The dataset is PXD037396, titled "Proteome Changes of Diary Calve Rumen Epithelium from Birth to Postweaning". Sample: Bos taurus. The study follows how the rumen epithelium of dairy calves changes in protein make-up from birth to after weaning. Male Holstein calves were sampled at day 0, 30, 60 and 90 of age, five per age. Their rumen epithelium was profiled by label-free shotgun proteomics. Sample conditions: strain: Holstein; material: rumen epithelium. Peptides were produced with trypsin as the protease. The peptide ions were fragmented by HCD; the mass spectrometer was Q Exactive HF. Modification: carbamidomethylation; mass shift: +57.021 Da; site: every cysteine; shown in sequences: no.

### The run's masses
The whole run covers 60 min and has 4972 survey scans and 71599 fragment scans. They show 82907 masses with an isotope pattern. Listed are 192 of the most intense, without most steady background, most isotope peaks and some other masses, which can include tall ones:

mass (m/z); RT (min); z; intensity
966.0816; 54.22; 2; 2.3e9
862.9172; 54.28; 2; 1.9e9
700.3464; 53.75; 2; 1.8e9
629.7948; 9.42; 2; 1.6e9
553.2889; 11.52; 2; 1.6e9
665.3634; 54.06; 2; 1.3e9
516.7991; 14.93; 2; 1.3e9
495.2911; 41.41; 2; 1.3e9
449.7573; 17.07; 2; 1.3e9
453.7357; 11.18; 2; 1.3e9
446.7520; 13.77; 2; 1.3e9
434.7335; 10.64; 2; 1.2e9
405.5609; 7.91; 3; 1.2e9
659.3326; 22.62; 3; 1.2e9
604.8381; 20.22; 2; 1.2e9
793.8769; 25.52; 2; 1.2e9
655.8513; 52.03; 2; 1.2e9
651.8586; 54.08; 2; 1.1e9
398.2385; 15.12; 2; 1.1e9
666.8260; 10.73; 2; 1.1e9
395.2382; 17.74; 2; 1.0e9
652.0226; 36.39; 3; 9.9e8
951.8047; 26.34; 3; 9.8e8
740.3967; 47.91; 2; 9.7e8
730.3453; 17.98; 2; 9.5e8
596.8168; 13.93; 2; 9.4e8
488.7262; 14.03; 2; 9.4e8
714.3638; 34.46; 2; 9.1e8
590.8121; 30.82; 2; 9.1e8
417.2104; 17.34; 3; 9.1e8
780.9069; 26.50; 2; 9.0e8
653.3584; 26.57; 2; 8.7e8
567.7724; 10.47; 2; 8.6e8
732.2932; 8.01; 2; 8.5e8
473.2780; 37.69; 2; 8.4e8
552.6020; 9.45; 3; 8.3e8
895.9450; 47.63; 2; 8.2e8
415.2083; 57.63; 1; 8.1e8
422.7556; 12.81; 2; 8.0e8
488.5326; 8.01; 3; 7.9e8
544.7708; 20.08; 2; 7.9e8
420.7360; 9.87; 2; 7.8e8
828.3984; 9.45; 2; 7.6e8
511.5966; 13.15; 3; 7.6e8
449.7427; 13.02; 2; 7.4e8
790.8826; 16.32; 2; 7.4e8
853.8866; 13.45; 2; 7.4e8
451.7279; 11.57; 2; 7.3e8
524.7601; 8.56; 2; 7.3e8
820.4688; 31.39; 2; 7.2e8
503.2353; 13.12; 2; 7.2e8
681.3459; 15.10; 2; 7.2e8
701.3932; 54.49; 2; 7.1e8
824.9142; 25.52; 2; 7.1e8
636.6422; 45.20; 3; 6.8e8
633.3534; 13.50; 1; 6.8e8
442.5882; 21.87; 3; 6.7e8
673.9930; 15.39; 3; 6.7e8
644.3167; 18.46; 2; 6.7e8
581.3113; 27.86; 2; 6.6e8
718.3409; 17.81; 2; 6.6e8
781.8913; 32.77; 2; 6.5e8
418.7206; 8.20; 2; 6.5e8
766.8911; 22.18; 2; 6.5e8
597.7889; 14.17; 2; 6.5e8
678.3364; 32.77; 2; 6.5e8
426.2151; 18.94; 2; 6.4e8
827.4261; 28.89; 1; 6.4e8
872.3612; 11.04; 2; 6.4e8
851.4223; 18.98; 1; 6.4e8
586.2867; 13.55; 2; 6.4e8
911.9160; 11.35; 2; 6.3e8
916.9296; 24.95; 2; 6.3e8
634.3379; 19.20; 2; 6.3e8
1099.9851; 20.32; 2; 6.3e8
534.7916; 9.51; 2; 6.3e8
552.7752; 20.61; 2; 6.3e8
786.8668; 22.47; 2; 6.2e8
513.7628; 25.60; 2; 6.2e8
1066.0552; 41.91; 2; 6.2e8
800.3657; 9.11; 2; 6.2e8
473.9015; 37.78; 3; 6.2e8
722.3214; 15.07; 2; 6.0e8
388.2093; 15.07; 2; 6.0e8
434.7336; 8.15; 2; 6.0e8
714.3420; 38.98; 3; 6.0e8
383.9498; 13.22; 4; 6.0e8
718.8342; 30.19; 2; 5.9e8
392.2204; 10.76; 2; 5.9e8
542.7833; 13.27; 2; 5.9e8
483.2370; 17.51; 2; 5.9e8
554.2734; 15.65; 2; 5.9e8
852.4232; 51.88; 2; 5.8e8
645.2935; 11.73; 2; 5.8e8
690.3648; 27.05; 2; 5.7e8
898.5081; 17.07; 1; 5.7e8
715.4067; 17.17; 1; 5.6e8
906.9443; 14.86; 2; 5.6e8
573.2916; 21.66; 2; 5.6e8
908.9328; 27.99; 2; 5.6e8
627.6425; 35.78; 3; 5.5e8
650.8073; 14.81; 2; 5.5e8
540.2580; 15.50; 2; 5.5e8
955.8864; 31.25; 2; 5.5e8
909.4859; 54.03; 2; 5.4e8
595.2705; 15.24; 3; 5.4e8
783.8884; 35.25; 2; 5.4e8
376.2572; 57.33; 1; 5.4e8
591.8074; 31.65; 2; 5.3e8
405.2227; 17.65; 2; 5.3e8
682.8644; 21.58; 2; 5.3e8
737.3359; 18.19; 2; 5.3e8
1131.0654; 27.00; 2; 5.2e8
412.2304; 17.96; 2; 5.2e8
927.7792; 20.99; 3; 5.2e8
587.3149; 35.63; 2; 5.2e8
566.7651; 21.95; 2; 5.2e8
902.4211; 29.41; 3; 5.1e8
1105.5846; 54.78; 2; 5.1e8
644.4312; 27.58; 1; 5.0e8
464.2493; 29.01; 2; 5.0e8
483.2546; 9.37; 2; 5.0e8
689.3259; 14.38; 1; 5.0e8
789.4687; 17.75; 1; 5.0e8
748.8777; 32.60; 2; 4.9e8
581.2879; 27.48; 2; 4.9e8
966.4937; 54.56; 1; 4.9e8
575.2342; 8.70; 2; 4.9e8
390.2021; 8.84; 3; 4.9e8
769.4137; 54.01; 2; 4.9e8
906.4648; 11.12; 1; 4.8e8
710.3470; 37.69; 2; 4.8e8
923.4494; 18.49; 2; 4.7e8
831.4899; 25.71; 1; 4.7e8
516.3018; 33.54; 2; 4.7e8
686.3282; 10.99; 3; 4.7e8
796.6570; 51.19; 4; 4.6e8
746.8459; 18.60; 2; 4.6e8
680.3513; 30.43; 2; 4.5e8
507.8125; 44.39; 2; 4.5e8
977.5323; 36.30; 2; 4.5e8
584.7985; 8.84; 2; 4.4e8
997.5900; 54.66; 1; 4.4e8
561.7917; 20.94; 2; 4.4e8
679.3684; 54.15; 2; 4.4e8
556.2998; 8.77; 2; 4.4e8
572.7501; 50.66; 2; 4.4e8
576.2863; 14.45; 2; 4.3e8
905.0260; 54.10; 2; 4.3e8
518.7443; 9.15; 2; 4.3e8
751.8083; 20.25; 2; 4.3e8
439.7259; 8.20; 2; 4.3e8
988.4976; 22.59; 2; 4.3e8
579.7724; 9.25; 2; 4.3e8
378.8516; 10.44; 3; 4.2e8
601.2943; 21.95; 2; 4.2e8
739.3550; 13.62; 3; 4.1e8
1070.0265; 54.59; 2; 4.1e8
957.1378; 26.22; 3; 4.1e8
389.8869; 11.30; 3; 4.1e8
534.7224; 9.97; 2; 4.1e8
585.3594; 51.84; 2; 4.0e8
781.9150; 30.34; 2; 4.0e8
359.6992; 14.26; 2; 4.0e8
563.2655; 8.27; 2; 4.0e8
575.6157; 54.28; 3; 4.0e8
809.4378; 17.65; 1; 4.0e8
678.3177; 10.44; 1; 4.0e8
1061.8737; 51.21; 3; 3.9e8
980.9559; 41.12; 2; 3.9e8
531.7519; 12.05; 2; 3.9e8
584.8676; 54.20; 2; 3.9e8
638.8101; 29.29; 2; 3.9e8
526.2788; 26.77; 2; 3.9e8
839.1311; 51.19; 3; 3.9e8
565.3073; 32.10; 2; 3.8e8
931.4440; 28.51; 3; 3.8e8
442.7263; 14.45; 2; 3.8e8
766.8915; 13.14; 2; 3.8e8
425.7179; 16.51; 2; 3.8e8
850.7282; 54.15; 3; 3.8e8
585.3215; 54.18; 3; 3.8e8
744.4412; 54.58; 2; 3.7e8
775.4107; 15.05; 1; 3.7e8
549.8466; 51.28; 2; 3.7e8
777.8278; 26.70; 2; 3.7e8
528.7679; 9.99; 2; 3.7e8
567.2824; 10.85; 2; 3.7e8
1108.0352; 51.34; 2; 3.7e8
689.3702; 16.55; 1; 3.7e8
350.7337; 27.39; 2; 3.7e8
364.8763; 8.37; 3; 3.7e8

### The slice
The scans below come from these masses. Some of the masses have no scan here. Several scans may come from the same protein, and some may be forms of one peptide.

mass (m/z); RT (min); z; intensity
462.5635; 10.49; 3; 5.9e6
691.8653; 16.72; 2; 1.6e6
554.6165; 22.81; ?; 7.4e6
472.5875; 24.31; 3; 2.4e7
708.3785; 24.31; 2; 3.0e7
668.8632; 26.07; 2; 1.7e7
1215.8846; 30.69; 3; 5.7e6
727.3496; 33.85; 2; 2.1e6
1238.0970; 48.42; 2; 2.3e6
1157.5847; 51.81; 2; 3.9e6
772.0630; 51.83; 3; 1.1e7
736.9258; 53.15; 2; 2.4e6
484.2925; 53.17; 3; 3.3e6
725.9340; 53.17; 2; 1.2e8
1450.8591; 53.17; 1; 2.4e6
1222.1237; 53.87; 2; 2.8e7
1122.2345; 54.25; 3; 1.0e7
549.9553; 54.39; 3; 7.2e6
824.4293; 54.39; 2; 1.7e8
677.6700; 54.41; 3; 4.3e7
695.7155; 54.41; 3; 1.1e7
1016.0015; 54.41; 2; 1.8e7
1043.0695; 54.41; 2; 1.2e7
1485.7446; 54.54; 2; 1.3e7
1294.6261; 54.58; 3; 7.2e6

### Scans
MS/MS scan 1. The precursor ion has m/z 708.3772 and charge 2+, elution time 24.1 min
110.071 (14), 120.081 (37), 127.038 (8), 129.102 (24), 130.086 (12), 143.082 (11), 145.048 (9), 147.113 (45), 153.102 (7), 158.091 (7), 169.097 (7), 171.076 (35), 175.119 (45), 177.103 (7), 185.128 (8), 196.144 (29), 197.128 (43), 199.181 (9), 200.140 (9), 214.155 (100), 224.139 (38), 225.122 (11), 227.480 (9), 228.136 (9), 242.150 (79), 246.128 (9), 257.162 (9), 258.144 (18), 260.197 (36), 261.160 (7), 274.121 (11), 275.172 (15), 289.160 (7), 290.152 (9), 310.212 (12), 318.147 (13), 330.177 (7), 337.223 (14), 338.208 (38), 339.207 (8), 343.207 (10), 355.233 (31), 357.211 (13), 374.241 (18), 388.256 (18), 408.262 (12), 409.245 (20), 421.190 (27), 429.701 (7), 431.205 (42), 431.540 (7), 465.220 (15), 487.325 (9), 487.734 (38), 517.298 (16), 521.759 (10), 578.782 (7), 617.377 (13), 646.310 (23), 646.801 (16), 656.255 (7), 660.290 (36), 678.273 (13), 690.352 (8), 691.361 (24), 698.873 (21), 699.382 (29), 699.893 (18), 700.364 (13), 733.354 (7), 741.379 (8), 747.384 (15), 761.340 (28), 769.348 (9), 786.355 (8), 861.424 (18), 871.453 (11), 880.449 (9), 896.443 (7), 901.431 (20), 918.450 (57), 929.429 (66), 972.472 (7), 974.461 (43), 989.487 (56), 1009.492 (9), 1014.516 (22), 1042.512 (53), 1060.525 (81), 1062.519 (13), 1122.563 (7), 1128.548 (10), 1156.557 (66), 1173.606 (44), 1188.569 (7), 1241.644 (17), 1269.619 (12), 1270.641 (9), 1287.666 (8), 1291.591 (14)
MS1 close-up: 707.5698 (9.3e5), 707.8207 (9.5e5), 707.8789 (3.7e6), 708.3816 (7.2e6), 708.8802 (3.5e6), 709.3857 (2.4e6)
First choice: SSDRVDTPALNLK (95%)
Annotation: 129.102 y1-H2O | 130.086 y1-NH3 | 147.113 y1 | 260.197 y2 | 357.211 y3-NH3 | 374.241 y3 | 421.190 b8-NH3^2 | 429.701 b8^2 | 465.220 b9^2 | 487.325 y4 | 521.759 b10^2 | 578.782 b11^2 | 660.290 b6 | 761.340 b7 | 901.431 a9 | 929.429 b9 | 1014.516 a10 | 1042.512 b10 | 1156.557 b11
Likely interfering peptide: QLIAAGNTEELQK, charge 2, m/z 707.88; its peaks: 242.150 b2 | 275.172 y2 | 355.233 b3 | 388.256 y3 | 517.298 y4 | 747.384 y6 | 861.424 y7 | 918.450 y8 | 989.487 y9 | 1060.525 y10 | 1173.606 y11

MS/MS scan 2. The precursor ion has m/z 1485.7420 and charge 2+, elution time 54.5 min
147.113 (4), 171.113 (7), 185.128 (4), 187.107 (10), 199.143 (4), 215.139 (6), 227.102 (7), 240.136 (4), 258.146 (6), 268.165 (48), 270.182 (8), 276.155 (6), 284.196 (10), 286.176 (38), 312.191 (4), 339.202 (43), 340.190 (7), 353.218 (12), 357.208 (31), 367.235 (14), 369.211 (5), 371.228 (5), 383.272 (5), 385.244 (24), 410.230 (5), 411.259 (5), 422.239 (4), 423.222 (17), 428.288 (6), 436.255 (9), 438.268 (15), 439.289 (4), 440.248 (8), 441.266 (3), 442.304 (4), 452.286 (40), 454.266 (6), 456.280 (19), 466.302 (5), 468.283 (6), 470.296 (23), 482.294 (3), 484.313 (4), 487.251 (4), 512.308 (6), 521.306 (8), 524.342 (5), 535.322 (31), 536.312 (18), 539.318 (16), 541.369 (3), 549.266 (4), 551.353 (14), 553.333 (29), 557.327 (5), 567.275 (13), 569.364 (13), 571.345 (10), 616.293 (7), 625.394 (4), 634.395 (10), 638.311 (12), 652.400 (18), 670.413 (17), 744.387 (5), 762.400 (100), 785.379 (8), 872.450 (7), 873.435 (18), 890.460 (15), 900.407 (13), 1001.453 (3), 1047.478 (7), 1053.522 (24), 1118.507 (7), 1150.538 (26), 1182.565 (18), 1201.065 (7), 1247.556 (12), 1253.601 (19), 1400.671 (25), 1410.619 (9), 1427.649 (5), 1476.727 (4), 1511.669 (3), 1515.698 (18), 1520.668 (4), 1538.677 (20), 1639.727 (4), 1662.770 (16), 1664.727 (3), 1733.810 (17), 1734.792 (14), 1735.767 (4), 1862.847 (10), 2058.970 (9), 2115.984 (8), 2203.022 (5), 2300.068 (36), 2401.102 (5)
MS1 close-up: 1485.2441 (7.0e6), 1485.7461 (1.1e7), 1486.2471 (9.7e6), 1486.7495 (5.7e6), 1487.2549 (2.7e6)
First choice: VSVVALTPSGPVEAFDFAEYQPELFEK isolated at M+1 (99%)
Annotation: 147.113 y1 | 171.113 int(VA) | 185.128 int(AL) | 187.107 b2 | 199.143 int(VV) | 215.139 int(LT) | 227.102 int(PE) | 258.146 y2-H2O | 268.165 b3-H2O | 270.182 int(VVA) | 276.155 y2 | 284.196 int(VAL) | 286.176 b3 | 312.191 int(LTP) | 367.235 b4-H2O | 385.244 b4 | 423.222 y3 | 428.288 a5 | 438.268 b5-H2O | 456.280 b5 | 487.251 int(PELF) | 536.312 y4 | 541.369 a6 | 551.353 b6-H2O | 567.275 int(PSGPVE) | 569.364 b6 | 616.293 int(PELFE) | 652.400 b7-H2O | 670.413 b7 | 744.387 y6-H2O | 762.400 y6 | 872.450 y7-H2O | 873.435 y7-NH3 | 890.460 y7 | 1053.522 y8 | 1150.538 y20^2 | 1182.565 y9 | 1201.065 y21^2 | 1253.601 y10 | 1400.671 y11 | 1476.727 prec-NH3^2 | 1515.698 y12 | 1662.770 y13 | 1733.810 y14 | 1862.847 y15 | 2058.970 y17 | 2115.984 y18 | 2203.022 y19 | 2300.068 y20 | 2401.102 y21

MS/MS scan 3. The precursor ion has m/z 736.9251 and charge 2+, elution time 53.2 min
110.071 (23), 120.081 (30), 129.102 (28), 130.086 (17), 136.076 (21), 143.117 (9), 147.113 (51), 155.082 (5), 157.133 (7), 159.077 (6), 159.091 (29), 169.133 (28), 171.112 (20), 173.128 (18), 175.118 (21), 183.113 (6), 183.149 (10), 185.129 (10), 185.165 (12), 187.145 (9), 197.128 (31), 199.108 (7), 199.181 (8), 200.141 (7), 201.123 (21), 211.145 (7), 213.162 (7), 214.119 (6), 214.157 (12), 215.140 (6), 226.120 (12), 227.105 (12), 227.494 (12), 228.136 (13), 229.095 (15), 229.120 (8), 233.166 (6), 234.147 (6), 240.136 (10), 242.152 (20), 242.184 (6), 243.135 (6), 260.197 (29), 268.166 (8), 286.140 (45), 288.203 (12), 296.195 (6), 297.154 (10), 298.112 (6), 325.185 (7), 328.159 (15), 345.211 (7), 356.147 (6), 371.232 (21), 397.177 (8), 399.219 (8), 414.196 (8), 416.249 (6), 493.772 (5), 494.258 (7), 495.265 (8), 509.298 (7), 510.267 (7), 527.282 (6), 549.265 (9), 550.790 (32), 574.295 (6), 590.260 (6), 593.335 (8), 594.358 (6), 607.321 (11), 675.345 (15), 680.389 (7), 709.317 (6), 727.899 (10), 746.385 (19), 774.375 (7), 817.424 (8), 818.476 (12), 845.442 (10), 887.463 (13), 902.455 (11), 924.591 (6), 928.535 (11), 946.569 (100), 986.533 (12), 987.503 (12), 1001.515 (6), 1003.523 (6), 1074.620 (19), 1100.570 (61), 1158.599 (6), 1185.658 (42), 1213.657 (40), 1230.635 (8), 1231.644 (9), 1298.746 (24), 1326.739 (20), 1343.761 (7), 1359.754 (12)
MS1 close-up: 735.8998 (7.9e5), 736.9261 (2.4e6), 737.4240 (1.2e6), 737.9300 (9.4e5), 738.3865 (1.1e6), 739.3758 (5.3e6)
First choice: no peptide assigned

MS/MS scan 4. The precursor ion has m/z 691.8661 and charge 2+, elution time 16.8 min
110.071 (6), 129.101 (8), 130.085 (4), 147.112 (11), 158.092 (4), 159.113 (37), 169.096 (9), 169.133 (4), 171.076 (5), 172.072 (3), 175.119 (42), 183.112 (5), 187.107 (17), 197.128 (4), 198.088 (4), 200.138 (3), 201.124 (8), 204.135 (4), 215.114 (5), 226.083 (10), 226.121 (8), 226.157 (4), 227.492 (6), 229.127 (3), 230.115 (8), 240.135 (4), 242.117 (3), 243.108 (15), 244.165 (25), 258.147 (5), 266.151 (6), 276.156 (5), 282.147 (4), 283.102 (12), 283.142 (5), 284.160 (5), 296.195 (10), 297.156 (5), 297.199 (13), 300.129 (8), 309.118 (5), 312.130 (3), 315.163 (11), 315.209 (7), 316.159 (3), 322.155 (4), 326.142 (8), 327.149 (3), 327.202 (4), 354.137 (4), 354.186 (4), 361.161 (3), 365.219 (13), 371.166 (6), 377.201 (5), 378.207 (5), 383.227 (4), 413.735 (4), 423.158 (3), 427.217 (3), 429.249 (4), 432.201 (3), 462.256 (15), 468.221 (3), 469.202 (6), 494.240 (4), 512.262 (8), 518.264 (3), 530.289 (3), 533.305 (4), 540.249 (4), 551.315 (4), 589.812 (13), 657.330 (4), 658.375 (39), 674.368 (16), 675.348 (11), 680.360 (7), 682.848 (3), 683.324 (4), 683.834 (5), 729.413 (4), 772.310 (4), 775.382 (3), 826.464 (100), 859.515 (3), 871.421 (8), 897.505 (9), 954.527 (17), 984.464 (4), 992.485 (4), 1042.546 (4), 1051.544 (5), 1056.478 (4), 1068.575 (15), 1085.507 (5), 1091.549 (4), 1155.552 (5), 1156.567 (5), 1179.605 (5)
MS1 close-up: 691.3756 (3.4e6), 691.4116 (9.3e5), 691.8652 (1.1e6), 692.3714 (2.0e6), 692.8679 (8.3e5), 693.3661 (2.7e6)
First choice: SVQNGAPAPVSVEK (99%)
Annotation: 129.101 y1-H2O | 130.085 y1-NH3 | 147.112 y1 | 159.113 a2 | 169.096 b2-H2O | 169.133 int(PV-CO) | 172.072 int(NG) | 187.107 b2 | 197.128 int(PV) | 215.114 int(QN-CO) | 240.135 int(APA) | 243.108 int(QN) | 258.147 y2-H2O | 266.151 int(PAP) | 276.156 y2 | 284.160 int(PVS) | 297.156 b3-H2O | 300.129 int(QNG) | 315.163 b3 | 365.219 int(PAPV) | 371.166 int(QNGA) | 383.227 int(PVSV) | 413.735 y8^2 | 462.256 y4 | 468.221 b5-H2O | 469.202 b5-NH3 | 551.315 int(PAPVSV) | 589.812 y12-H2O^2 | 658.375 y6 | 729.413 y7 | 826.464 y8 | 897.505 y9 | 954.527 y10 | 1051.544 y11-NH3 | 1068.575 y11 | 1179.605 y12-NH3

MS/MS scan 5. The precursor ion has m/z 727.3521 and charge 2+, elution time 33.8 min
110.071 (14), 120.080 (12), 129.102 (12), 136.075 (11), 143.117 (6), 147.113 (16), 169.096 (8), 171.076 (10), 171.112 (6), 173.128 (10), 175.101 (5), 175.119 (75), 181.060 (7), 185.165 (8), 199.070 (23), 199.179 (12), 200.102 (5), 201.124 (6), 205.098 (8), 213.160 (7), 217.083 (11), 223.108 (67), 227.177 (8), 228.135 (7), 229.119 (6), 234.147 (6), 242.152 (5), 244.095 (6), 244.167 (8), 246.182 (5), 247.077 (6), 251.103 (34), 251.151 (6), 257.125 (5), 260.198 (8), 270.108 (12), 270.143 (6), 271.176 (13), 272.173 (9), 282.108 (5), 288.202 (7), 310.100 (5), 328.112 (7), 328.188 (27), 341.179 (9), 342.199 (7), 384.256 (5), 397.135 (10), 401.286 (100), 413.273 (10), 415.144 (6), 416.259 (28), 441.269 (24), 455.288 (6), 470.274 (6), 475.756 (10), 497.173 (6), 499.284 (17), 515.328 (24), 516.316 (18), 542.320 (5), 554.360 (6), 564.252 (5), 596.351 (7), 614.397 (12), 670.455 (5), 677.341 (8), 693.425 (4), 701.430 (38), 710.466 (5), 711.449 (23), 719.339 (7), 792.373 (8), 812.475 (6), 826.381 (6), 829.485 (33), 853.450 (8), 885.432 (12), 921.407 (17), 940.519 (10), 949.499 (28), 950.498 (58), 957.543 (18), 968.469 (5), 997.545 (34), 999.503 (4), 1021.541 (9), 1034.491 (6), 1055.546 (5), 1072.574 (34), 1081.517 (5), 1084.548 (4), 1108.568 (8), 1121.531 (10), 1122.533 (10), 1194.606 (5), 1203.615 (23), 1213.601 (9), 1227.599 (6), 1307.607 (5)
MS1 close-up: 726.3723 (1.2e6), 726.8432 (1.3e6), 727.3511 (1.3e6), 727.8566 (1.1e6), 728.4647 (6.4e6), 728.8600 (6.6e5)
First choice: SYMDQQSVVGAIR (99%)
Annotation: 136.075 Y immonium | 175.119 y1 | 223.108 a2 | 228.135 int(VGA) | 251.103 b2 | 271.176 y2-NH3 | 288.202 y2 | 416.259 y4 | 470.274 y9-H2O^2 | 497.173 b4 | 515.328 y5 | 614.397 y6 | 701.430 y7 | 829.485 y8 | 940.519 y9-NH3 | 957.543 y9 | 1055.546 y10-NH3 | 1072.574 y10 | 1203.615 y11

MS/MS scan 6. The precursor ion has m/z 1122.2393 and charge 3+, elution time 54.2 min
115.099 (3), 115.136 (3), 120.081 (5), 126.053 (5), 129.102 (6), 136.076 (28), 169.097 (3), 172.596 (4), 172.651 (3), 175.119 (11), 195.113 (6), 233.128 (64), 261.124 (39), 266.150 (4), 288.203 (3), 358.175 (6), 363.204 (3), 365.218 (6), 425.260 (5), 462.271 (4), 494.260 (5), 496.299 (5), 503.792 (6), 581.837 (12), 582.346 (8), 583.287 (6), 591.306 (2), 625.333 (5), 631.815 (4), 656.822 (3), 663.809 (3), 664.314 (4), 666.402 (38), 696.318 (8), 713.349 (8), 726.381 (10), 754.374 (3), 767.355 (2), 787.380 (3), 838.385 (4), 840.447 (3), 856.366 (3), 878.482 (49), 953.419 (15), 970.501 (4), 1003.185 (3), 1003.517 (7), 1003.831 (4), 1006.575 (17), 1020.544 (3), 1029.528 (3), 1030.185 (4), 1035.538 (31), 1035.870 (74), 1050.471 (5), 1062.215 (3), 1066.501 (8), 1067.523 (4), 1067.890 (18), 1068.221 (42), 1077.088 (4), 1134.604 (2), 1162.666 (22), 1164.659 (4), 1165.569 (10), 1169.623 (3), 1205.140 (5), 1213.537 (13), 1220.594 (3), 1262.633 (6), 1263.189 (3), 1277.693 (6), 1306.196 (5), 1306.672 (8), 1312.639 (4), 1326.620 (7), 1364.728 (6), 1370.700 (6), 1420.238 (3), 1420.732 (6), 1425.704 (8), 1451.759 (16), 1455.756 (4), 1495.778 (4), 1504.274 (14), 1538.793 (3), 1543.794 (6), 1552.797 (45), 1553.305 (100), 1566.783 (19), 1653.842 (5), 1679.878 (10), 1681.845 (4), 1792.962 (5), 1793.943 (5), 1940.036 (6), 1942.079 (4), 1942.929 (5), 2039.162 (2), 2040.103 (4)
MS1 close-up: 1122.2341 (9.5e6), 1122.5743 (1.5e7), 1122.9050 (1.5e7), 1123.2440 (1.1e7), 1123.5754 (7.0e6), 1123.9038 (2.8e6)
First choice: YPPPAVESDAADIVFLIDSSDGVKPDGIAHIR (99%)
Annotation: 120.081 F immonium | 136.076 Y immonium | 169.097 int(PA) | 175.119 y1 | 195.113 int(PP) | 233.128 a2 | 261.124 b2 | 266.150 int(PPA) | 288.203 y2 | 358.175 b3 | 363.204 int(PPPA) | 365.218 int(PPAV) | 425.260 y3 | 462.271 int(PPPAV) | 494.260 int(PPAVE) | 496.299 y4 | 503.792 y9^2 | 581.837 y11^2 | 625.333 b6 | 666.402 y6 | 726.381 y14^2 | 754.374 b7 | 840.447 y16^2 | 878.482 y8 | 1003.185 y29^3 | 1003.517 y29^3+i | 1006.575 y9 | 1035.538 y30^3 | 1035.870 y30^3+i | 1067.890 y31^3 | 1068.221 y31^3+i | 1162.666 y11 | 1169.623 y22^2 | 1205.140 y23^2 | 1213.537 b12 | 1277.693 y12 | 1326.620 b13 | 1364.728 y13 | 1370.700 y26^2 | 1420.238 y27^2 | 1420.732 y27^2+i | 1425.704 b14 | 1451.759 y14 | 1455.756 y28^2 | 1504.274 y29^2 | 1543.794 y30-H2O^2 | 1552.797 y30^2 | 1553.305 y30^2+i | 1566.783 y15 | 1679.878 y16 | 1792.962 y17 | 1940.036 y18

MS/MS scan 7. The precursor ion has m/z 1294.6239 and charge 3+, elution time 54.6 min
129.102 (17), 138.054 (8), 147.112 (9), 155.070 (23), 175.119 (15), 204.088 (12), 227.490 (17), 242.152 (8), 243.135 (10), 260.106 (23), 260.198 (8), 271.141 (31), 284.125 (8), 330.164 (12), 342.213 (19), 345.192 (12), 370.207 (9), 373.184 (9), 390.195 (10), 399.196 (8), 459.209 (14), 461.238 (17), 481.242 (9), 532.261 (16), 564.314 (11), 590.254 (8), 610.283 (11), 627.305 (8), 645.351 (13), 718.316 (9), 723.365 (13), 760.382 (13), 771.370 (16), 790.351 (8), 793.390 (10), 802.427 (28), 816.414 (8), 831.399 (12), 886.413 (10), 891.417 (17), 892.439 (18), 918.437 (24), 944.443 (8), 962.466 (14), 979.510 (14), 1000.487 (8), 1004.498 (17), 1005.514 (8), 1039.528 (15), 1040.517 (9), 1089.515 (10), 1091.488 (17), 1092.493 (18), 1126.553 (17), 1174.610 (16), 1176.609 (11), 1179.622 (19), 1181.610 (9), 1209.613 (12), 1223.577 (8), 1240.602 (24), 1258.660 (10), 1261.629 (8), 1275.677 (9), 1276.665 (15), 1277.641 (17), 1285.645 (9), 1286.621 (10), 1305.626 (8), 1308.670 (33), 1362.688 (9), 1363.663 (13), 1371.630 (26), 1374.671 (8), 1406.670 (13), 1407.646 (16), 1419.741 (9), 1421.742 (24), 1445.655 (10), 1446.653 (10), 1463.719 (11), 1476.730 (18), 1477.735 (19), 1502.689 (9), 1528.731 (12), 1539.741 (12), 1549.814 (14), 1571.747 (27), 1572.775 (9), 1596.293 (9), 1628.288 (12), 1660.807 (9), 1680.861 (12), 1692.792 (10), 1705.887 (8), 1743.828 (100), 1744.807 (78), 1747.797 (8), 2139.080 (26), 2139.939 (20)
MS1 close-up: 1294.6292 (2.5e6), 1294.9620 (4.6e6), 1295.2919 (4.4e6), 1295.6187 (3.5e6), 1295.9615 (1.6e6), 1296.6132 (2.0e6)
First choice: VGNVQELSELSEQ[+0.9840]VLETLHDAM[+15.9949]HETLCPGVTDVSK (40%) / VGNVQELSELSEQVLETLHDAM[+15.9949]HETLCPGVTDVSK isolated at M+1 (15%)
Annotation (first sequence): 129.102 a2 | 147.112 y1 | 271.141 b3 | 342.213 a4 | 370.207 b4 | 481.242 b5-NH3 | 532.261 y5-NH3 | 610.283 b6-NH3 | 627.305 b6 | 723.365 b7-NH3 | 802.427 y8 | 944.443 y9-H2O | 962.466 y9 | 1176.609 y11 | 1285.645 b12 | 1305.626 y12 | 1363.663 y24^2 | 1463.719 y26^2 | 1539.741 y28-CH4SO^2 | 1571.747 y28^2 | 1628.288 y29^2 | 1660.807 y30-CH4SO^2 | 1692.792 y30^2 | 1747.797 y31-H2O^2

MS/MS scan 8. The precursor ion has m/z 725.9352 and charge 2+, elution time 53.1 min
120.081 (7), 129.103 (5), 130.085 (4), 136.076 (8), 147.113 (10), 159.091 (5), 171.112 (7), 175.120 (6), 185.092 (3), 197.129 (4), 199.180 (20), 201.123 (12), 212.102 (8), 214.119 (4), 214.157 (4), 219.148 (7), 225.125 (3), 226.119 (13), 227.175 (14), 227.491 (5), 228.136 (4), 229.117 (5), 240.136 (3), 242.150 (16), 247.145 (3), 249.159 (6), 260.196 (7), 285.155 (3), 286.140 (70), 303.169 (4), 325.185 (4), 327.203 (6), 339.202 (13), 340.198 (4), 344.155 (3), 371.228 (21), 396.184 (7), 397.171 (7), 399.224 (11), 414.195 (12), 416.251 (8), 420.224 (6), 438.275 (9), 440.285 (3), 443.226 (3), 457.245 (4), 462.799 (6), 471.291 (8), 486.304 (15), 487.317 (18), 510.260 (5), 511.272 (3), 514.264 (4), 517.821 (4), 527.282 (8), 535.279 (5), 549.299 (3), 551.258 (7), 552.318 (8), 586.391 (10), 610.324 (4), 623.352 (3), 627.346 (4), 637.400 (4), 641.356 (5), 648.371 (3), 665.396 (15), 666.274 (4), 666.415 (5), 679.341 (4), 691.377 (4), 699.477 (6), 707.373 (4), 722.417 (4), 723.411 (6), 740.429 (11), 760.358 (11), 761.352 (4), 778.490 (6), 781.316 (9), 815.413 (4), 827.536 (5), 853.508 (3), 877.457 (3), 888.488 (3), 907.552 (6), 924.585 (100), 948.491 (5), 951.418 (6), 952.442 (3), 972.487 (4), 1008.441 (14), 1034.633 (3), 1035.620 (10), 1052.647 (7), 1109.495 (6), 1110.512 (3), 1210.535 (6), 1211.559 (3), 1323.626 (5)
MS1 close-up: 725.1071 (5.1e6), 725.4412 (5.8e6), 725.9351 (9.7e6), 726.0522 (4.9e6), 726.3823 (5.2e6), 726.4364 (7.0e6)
First choice: IGDLQPQIVNLLK (99%)
Annotation: 129.103 y1-H2O | 130.085 y1-NH3 | 147.113 y1 | 171.112 b2 | 260.196 y2 | 286.140 b3 | 327.203 int(IVN) | 339.202 int(LQP) | 371.228 a4 | 399.224 b4 | 414.195 int(GDLQ) | 440.285 int(IVNL) | 462.799 y8^2 | 487.317 y4 | 510.260 b5-NH3 | 527.282 b5 | 586.391 y5 | 665.396 int(PQIVNL) | 699.477 y6 | 827.536 y7 | 907.552 y8-NH3 | 924.585 y8 | 1035.620 y9-NH3 | 1052.647 y9
Likely interfering peptide: ILATGANVILTTGGIDDMCLK, charge 3, m/z 726.05; its peaks: 227.175 b2 | 420.224 y3 | 740.429 b8 | 781.316 y6 | 853.508 b9 | 1008.441 y9 | 1109.495 y10 | 1210.535 y11 | 1323.626 y12

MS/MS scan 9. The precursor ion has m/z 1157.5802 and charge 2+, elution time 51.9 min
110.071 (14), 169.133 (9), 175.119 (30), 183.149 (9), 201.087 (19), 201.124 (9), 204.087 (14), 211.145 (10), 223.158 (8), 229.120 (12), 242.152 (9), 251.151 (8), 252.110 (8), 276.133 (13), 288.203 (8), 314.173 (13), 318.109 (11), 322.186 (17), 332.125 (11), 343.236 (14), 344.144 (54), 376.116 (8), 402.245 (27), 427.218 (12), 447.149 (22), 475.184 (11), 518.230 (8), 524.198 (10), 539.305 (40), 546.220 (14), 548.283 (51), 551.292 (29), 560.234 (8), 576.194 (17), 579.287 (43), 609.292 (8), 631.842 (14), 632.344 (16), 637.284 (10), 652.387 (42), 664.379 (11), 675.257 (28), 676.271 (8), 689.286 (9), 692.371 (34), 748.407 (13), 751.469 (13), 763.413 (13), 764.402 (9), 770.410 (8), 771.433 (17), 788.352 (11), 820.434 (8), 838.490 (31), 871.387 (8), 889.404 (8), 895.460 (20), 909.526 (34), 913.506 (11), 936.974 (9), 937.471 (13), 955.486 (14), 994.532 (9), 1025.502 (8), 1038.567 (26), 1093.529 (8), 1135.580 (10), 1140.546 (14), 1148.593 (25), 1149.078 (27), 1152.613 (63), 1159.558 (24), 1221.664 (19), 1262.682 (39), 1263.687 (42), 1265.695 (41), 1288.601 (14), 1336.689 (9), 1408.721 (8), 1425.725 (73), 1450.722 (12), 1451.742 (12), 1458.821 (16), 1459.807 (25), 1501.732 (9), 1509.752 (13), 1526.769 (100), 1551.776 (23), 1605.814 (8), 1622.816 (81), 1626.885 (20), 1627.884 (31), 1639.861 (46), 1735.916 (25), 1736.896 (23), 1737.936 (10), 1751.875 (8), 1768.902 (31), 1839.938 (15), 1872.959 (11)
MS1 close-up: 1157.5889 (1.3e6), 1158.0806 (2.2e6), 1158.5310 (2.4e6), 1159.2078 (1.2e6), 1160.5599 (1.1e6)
First choice: AELQHIATNDNLVFTVPEFR (90%)
Annotation: 110.071 H immonium | 175.119 y1 | 201.087 b2 | 314.173 b3 | 322.186 y2 | 427.218 int(TVPE) | 548.283 y4 | 551.292 a5 | 579.287 b5 | 664.379 a6 | 692.371 b6 | 748.407 y6 | 763.413 b7 | 895.460 y7 | 936.974 y16^2 | 937.471 y16^2+i | 994.532 y8 | 1093.529 b10 | 1148.593 prec-H2O^2 | 1149.078 prec-NH3^2 | 1221.664 y10 | 1336.689 y11 | 1450.722 y12 | 1551.776 y13 | 1622.816 y14 | 1735.916 y15 | 1872.959 y16

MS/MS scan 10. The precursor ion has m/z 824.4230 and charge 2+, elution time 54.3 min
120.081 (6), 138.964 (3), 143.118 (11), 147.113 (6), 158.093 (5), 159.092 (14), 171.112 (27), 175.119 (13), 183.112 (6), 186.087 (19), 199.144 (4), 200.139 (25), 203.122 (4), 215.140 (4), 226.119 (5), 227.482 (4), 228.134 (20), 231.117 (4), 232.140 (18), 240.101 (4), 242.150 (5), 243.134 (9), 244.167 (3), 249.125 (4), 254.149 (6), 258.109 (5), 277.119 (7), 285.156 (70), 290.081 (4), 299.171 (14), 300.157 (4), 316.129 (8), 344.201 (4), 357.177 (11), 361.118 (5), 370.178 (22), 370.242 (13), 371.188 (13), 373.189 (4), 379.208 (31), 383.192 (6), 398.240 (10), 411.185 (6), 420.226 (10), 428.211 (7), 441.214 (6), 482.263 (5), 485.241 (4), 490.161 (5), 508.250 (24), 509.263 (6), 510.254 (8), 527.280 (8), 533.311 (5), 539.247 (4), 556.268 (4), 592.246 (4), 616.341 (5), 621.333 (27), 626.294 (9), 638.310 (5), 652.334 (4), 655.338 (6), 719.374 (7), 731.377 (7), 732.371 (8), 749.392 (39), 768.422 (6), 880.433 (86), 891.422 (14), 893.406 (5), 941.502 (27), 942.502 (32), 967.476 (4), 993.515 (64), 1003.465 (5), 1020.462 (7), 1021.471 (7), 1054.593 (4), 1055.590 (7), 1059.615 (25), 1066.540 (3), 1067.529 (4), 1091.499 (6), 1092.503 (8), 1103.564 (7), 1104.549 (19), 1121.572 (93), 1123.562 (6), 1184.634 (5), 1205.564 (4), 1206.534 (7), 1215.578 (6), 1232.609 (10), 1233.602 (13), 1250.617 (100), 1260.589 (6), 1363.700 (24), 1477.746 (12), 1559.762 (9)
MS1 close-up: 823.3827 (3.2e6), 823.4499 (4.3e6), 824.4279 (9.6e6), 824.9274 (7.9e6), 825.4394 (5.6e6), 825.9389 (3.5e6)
First choice: VANLEQLMQLEFGR (90%)
Annotation: 120.081 F immonium | 143.118 a2 | 158.093 y1-NH3 | 171.112 b2 | 175.119 y1 | 186.087 int(AN) | 200.139 int(NL-CO) | 215.140 int(LE-CO) | 228.134 int(NL) | 232.140 y2 | 242.150 int(QL) | 243.134 int(LE) | 249.125 int(EF-CO) | 258.109 int(EQ) | 277.119 int(EF) | 285.156 b3 | 299.171 int(ANL) | 357.177 int(NLE) | 370.242 a4 | 373.189 int(QLM) | 379.208 y3 | 398.240 b4 | 428.211 int(ANLE) | 508.250 y4 | 510.254 b5-NH3 | 527.280 b5 | 621.333 y5 | 638.310 b6-NH3 | 655.338 b6 | 731.377 y6-H2O | 732.371 y6-NH3 | 749.392 y6 | 768.422 b7 | 880.433 y7 | 993.515 y8 | 1103.564 y9-H2O | 1104.549 y9-NH3 | 1121.572 y9 | 1232.609 y10-H2O | 1233.602 y10-NH3 | 1250.617 y10 | 1363.700 y11 | 1477.746 y12

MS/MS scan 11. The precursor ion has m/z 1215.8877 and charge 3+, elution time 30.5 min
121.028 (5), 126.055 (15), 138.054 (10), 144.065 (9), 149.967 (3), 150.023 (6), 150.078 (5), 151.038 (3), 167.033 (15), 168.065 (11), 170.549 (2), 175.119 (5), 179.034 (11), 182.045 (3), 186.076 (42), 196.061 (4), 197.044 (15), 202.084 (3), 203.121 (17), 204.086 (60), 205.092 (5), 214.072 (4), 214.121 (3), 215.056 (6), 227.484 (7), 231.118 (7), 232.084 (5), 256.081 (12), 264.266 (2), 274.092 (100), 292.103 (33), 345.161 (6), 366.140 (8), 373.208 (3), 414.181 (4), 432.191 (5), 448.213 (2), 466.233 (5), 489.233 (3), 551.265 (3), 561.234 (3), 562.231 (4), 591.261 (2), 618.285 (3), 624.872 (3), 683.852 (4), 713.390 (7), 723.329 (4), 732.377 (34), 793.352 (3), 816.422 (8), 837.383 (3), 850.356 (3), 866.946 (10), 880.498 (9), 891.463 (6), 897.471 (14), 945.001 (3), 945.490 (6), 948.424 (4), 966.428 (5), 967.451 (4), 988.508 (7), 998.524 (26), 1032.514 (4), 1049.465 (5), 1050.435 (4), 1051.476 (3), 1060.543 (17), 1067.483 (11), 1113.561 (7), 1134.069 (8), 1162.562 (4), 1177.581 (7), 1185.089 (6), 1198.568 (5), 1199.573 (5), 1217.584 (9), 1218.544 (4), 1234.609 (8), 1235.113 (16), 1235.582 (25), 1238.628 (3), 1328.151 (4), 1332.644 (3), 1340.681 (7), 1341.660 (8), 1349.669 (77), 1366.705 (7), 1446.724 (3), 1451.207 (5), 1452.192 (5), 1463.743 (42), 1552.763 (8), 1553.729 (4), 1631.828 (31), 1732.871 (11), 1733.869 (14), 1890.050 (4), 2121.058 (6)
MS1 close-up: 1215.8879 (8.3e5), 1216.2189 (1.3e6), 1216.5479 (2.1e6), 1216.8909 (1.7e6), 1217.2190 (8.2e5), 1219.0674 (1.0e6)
First choice: MVNSFGSSGVTPAPPGVDTPSPSRPEK plus O-linked sugar of composition HexNAc1Hex1NeuAc2 (+947.323 Da), site not determined (90%)
Annotation: 138.054 oxonium HexNAc fragment | 144.065 oxonium HexNAc fragment | 168.065 oxonium HexNAc-2H2O | 186.076 oxonium HexNAc-H2O | 202.084 int(NS) | 203.121 a2 | 204.086 oxonium HexNAc | 205.092 oxonium HexNAc+i | 214.121 int(VN) | 231.118 b2 | 274.092 oxonium NeuAc-H2O | 292.103 oxonium NeuAc | 345.161 b3 | 366.140 oxonium HexHexNAc | 373.208 y3 | 414.181 b4-H2O | 432.191 b4 | 466.233 int(PPGVD) | 562.231 b5-NH3 | 683.852 y13^2 | 713.390 y6 | 732.377 y14^2 | 816.422 y16^2 | 850.356 b9-NH3 | 866.946 y17^2 | 897.471 y8 | 945.001 y19^2 | 948.424 b10-H2O | 966.428 b10 | 988.508 y20^2 | 998.524 y9 | 1049.465 b11-H2O | 1060.543 y22^2 | 1067.483 b11 | 1113.561 y10 | 1134.069 y23^2 | 1177.581 y24^2 | 1217.584 b13-H2O | 1218.544 b13-NH3 | 1234.609 y25^2 | 1235.113 y25^2+i | 1235.582 b13 | 1332.644 b14 | 1349.669 y13-NH3 | 1366.705 y13 | 1446.724 y14-NH3 | 1451.207 Y1^2 | 1463.743 y14 | 1631.828 y16 | 1732.871 y17 | 1733.869 y17+i

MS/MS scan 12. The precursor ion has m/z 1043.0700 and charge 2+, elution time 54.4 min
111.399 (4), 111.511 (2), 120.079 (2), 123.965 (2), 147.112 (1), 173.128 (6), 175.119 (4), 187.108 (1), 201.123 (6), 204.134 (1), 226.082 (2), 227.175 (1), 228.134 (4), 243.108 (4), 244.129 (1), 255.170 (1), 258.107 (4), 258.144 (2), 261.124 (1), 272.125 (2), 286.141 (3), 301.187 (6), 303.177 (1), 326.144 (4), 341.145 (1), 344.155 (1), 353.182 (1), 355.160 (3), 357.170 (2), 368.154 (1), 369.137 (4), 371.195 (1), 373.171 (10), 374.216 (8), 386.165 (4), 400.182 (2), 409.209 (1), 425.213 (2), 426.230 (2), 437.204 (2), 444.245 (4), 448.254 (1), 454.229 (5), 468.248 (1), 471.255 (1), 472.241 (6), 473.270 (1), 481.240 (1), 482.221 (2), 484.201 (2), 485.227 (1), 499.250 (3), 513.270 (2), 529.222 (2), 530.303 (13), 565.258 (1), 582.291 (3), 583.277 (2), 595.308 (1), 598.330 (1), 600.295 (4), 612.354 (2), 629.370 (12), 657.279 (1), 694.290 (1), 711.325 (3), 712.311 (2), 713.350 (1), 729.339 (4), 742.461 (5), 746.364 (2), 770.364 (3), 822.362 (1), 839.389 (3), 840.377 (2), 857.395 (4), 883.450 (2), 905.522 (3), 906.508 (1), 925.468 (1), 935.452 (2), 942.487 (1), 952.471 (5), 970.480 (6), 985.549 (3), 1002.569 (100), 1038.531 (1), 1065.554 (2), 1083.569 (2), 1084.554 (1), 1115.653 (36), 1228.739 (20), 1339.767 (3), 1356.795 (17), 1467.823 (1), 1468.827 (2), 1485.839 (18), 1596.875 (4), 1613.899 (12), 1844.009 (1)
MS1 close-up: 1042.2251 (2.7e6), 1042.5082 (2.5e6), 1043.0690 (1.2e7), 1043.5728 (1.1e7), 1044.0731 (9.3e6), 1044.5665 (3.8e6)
First choice: SLGDVQEQLLPYIVGVAQR (99%)
Annotation: 173.128 a2 | 175.119 y1 | 201.123 b2 | 227.175 int(LL) | 228.134 int(VQ) | 258.107 int(QE) | 258.144 b3 | 261.124 int(PY) | 272.125 int(GDV) | 286.141 int(LGD) | 303.177 y2 | 353.182 int(EQL-H2O) | 355.160 b4-H2O | 368.154 int(QEQ-H2O) | 371.195 int(EQL) | 373.171 b4 | 374.216 y3 | 386.165 int(QEQ) | 400.182 int(GDVQ) | 444.245 a5 | 454.229 b5-H2O | 472.241 b5 | 499.250 int(QEQL) | 530.303 y5 | 582.291 b6-H2O | 583.277 b6-NH3 | 600.295 b6 | 629.370 y6 | 711.325 b7-H2O | 712.311 b7-NH3 | 729.339 b7 | 742.461 y7 | 839.389 b8-H2O | 840.377 b8-NH3 | 857.395 b8 | 905.522 y8 | 942.487 a9 | 952.471 b9-H2O | 970.480 b9 | 985.549 y9-NH3 | 1002.569 y9 | 1065.554 b10-H2O | 1083.569 b10 | 1115.653 y10 | 1228.739 y11 | 1339.767 y12-NH3 | 1356.795 y12 | 1467.823 y13-H2O | 1468.827 y13-H2O+i | 1485.839 y13 | 1596.875 y14-NH3 | 1613.899 y14

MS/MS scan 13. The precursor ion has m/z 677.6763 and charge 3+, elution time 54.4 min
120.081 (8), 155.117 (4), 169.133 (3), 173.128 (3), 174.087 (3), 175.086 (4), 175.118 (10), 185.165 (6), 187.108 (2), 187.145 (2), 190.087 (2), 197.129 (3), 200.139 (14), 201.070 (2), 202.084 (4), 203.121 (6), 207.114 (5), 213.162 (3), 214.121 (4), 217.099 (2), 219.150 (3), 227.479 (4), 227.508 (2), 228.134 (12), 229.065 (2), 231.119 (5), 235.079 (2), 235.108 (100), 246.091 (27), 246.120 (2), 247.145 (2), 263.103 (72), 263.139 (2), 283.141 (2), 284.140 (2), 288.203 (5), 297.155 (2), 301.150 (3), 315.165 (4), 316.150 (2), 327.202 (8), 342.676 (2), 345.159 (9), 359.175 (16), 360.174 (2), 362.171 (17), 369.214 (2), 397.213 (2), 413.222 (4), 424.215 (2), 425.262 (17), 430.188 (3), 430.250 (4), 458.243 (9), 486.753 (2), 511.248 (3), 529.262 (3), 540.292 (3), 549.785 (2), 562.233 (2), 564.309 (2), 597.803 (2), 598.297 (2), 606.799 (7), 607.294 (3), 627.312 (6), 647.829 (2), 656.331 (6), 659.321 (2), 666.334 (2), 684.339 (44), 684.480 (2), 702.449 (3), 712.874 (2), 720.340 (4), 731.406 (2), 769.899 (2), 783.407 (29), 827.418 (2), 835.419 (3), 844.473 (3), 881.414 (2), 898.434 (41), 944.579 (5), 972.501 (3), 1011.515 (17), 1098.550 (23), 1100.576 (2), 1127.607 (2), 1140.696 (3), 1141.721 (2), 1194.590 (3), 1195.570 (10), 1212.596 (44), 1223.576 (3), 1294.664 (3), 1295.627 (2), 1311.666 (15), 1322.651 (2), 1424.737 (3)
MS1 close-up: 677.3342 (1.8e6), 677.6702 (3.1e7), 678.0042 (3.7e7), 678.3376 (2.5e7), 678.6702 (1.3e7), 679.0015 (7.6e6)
First choice: DFVMNLVNSLDVGSDHIR (90%)
Annotation: 120.081 F immonium | 174.087 int(NS-CO) | 175.118 y1 | 200.139 int(NL-CO) | 202.084 int(NS) | 219.150 int(FV-CO) | 228.134 int(NL) | 235.108 a2 | 246.091 int(MN) | 247.145 int(FV) | 263.103 b2 | 283.141 int(VNS-H2O) | 288.203 y2 | 297.155 int(NSL-H2O) | 301.150 int(VNS) | 315.165 int(NSL) | 316.150 int(SLD) | 327.202 int(NLV) | 342.676 y6^2 | 345.159 int(VMN) | 359.175 int(MNL) | 362.171 b3 | 425.262 y3 | 458.243 int(VMNL) | 540.292 y4 | 549.785 y10^2 | 597.803 y11-H2O^2 | 598.297 y11-NH3^2 | 606.799 y11^2 | 627.312 y5 | 647.829 y12-NH3^2 | 656.331 y12^2 | 666.334 y6-H2O | 684.339 y6 | 712.874 y13^2 | 720.340 b6 | 769.899 y14^2 | 783.407 y7 | 835.419 y15^2 | 881.414 y8-NH3 | 898.434 y8 | 1011.515 y9 | 1098.550 y10 | 1194.590 y11-H2O | 1195.570 y11-NH3 | 1212.596 y11 | 1311.666 y12 | 1424.737 y13

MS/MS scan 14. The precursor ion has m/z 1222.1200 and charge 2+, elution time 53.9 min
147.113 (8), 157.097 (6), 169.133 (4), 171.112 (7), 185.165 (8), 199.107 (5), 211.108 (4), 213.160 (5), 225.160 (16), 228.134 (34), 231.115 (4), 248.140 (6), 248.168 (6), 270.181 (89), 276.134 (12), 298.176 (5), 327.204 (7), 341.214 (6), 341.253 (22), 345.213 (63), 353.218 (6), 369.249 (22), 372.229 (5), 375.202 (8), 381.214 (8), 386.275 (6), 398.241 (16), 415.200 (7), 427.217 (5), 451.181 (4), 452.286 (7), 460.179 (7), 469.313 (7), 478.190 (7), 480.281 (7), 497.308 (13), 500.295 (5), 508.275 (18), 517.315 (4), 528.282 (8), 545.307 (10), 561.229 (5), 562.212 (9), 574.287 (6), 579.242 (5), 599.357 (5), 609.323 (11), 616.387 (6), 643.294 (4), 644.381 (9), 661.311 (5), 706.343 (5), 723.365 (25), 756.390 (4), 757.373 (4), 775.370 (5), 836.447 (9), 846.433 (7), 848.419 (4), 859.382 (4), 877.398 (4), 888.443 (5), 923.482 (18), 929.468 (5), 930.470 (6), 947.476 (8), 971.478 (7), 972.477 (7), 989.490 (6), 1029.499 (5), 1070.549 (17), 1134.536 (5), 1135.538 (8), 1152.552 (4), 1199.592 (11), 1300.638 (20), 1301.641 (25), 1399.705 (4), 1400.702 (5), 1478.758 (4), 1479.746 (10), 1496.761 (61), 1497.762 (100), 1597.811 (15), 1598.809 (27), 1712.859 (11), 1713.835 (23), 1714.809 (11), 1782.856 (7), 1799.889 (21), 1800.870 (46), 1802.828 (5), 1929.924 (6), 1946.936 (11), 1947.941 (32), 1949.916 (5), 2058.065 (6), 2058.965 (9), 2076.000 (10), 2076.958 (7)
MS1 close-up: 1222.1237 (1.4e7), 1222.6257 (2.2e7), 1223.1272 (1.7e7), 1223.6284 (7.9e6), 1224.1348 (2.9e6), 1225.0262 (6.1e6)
First choice: VGLVQFSDTPVTEFSLNTYPTK (99%)
Annotation: 147.113 y1 | 157.097 b2 | 171.112 int(GL) | 185.165 int(LV-CO) | 199.107 int(TP) | 213.160 int(LV) | 228.134 int(VQ) | 248.140 int(QF-CO) | 270.181 b3 | 276.134 int(QF) | 298.176 int(TPV) | 327.204 y3-H2O | 341.253 a4 | 345.213 y3 | 369.249 b4 | 375.202 int(VQF) | 398.241 int(GLVQ) | 427.217 int(PVTE) | 451.181 int(FSDT) | 469.313 a5 | 478.190 int(QFSD) | 480.281 b5-NH3 | 497.308 b5 | 508.275 y4 | 574.287 int(PVTEF) | 609.323 y5 | 644.381 b6 | 706.343 y6-NH3 | 723.365 y6 | 836.447 y7 | 846.433 b8 | 923.482 y8 | 929.468 b9-H2O | 930.470 b9-H2O+i | 947.476 b9 | 1070.549 y9 | 1199.592 y10 | 1300.638 y11 | 1301.641 y11+i | 1399.705 y12 | 1400.702 y12+i | 1478.758 y13-H2O | 1479.746 y13-NH3 | 1496.761 y13 | 1497.762 y13+i | 1597.811 y14 | 1598.809 y14+i | 1782.856 y16-NH3 | 1929.924 y17-NH3 | 1946.936 y17

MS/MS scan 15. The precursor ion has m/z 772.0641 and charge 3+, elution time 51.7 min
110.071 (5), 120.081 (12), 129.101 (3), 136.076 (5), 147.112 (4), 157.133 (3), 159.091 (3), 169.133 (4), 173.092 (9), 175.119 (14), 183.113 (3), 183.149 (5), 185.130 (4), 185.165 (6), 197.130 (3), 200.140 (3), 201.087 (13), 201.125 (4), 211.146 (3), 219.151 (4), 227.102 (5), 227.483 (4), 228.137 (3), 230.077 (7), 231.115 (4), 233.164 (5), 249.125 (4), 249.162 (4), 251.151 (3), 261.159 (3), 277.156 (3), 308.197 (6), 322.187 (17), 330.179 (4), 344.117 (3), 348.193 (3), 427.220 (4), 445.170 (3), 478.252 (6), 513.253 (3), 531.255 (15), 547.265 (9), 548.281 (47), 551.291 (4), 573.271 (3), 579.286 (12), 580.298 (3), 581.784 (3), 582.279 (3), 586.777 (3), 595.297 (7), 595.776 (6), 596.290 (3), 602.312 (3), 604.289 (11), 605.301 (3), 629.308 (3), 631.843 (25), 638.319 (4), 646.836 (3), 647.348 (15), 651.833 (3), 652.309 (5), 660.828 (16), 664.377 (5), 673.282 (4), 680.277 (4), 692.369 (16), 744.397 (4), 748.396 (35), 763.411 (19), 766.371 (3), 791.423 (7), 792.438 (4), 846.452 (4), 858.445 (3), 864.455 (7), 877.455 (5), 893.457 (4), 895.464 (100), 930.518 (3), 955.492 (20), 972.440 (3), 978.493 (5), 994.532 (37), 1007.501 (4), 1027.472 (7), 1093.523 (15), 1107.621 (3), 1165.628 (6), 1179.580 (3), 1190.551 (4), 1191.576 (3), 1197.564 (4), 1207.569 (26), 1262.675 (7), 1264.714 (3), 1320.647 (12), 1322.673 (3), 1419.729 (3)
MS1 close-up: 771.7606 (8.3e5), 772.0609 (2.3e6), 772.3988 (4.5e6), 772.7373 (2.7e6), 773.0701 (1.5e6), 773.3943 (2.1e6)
Same neutral mass as scan 9, in a different charge state and at about the same time. The peaks in common include scan 9's b7, b10, y1, y2, y4, y6, y7 and y8.
First choice: AELQHIATNDNLVFTVPEFR (99%)
Annotation: 110.071 H immonium | 120.081 F immonium | 157.133 int(IA-CO) | 169.133 int(VP-CO) | 173.092 a2 | 175.119 y1 | 185.130 int(IA) | 197.130 int(VP) | 201.087 b2 | 227.102 int(PE) | 230.077 int(ND) | 251.151 int(HI) | 322.187 y2 | 330.179 int(VFT-H2O) | 344.117 int(NDN) | 348.193 int(VFT) | 427.220 int(TVPE) | 531.255 y4-NH3 | 547.265 b10^2 | 548.281 y4 | 551.291 a5 | 579.286 b5 | 595.776 b11-NH3^2 | 604.289 b11^2 | 647.348 y5 | 652.309 b12-NH3^2 | 660.828 b12^2 | 664.377 a6 | 692.369 b6 | 748.396 y6 | 763.411 b7 | 846.452 b8-H2O | 864.455 b8 | 877.455 y7-H2O | 895.464 y7 | 978.493 b9 | 994.532 y8 | 1093.523 b10 | 1107.621 y9 | 1190.551 b11-NH3 | 1207.569 b11 | 1320.647 b12 | 1419.729 b13

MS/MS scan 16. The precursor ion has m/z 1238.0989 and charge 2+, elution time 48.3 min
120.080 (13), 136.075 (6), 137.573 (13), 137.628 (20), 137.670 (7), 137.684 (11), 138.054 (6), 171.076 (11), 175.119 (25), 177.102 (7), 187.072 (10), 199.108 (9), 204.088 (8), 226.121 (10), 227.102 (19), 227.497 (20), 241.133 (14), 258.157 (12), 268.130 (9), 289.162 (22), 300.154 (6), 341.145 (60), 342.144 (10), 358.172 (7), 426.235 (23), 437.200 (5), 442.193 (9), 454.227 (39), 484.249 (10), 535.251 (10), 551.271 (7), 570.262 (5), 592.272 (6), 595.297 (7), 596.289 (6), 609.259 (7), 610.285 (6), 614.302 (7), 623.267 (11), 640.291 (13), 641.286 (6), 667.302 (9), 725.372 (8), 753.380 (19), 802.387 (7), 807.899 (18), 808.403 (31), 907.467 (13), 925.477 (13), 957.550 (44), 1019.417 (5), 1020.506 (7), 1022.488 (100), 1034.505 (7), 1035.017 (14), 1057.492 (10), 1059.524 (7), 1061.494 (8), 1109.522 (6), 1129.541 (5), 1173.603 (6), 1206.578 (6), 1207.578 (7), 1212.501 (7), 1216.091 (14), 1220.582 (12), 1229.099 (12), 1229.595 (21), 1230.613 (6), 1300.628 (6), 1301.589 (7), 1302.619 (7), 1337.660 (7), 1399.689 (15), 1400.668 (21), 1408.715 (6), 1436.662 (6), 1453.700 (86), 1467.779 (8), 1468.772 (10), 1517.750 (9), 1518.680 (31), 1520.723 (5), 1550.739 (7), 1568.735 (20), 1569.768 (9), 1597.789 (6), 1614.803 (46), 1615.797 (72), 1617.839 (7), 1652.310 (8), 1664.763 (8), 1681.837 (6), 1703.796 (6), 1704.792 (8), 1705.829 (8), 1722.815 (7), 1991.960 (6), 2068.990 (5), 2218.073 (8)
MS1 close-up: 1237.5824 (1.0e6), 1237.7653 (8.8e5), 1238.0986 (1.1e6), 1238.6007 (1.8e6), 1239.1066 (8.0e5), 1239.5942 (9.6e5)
Relative to scan 5, this peptide measures about 1021.49 Da heavier. Shared peaks include that scan's y1 and y9. Shifted by that mass: scan 5's b4 to 1518.680 (b12 here).
First choice: TRPEFYLN[+0.9840]SYMDQQSVVGAIR (90%)
Annotation: 120.080 F immonium | 136.075 Y immonium | 175.119 y1 | 241.133 b2-NH3 | 258.157 b2 | 484.249 b4 | 614.302 b5-NH3 | 907.467 b7 | 957.550 y9 | 1022.488 b8 | 1109.522 b9 | 1229.099 prec-H2O^2 | 1229.595 prec-NH3^2 | 1436.662 y13-NH3 | 1453.700 y13 | 1518.680 b12 | 1550.739 y14-H2O | 1568.735 y14 | 1664.763 y15-NH3 | 1681.837 y15 | 1991.960 y17 | 2218.073 y19

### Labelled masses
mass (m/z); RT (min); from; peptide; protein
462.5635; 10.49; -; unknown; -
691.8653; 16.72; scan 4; SVQNGAPAPVSVEK; COL6A3
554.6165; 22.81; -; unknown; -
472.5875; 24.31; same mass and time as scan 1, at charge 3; SSDRVDTPALNLK; COL6A3
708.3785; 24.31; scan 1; SSDRVDTPALNLK; COL6A3
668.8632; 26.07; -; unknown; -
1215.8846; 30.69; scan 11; MVNSFGSSGVTPAPPGVDTPSPSRPEK + O-linked sugar of composition HexNAc1Hex1NeuAc2 (+947.323 Da) (site open); COL6A3
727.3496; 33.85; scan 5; SYMDQQSVVGAIR; COL6A3
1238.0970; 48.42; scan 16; TRPEFYLN[+0.9840]SYMDQQSVVGAIR; COL6A3
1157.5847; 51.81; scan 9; AELQHIATNDNLVFTVPEFR; COL6A3
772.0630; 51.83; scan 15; AELQHIATNDNLVFTVPEFR; COL6A3
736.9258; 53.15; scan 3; unknown; -
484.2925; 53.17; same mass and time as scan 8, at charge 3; IGDLQPQIVNLLK; COL6A3
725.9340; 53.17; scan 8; IGDLQPQIVNLLK; COL6A3
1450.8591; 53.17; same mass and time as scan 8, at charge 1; IGDLQPQIVNLLK; COL6A3
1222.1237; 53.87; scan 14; VGLVQFSDTPVTEFSLNTYPTK; COL6A3
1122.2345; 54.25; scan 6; YPPPAVESDAADIVFLIDSSDGVKPDGIAHIR; COL6A3
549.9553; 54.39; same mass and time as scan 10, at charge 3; VANLEQLMQLEFGR; COL6A3
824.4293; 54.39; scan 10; VANLEQLMQLEFGR; COL6A3
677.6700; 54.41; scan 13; DFVMNLVNSLDVGSDHIR; COL6A3
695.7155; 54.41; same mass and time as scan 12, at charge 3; SLGDVQEQLLPYIVGVAQR; COL6A3
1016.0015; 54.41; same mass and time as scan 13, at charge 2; DFVMNLVNSLDVGSDHIR; COL6A3
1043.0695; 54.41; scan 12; SLGDVQEQLLPYIVGVAQR; COL6A3
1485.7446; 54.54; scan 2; VSVVALTPSGPVEAFDFAEYQPELFEK isolated at M+1; COL6A3
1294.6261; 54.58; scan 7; VGNVQELSELSEQ[+0.9840]VLETLHDAM[+15.9949]HETLCPGVTDVSK (only a guess); COL6A3, if the peptide is right

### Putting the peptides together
- Scans 1, 2, 4, 5, 6, 8, 9, 10, 11, 12, 13, 14, 15 and 16: 13 peptides of Collagen type VI alpha 3 chain (COL6A3, A0AAA9TAB4). These scans cover residues 216-254, 489-528, 781-793, 831-857, 905-925, 1254-1285, 1438-1464, 1716-1742 and 1814-1827 of its 3061 residues. Scan 7 may belong here too.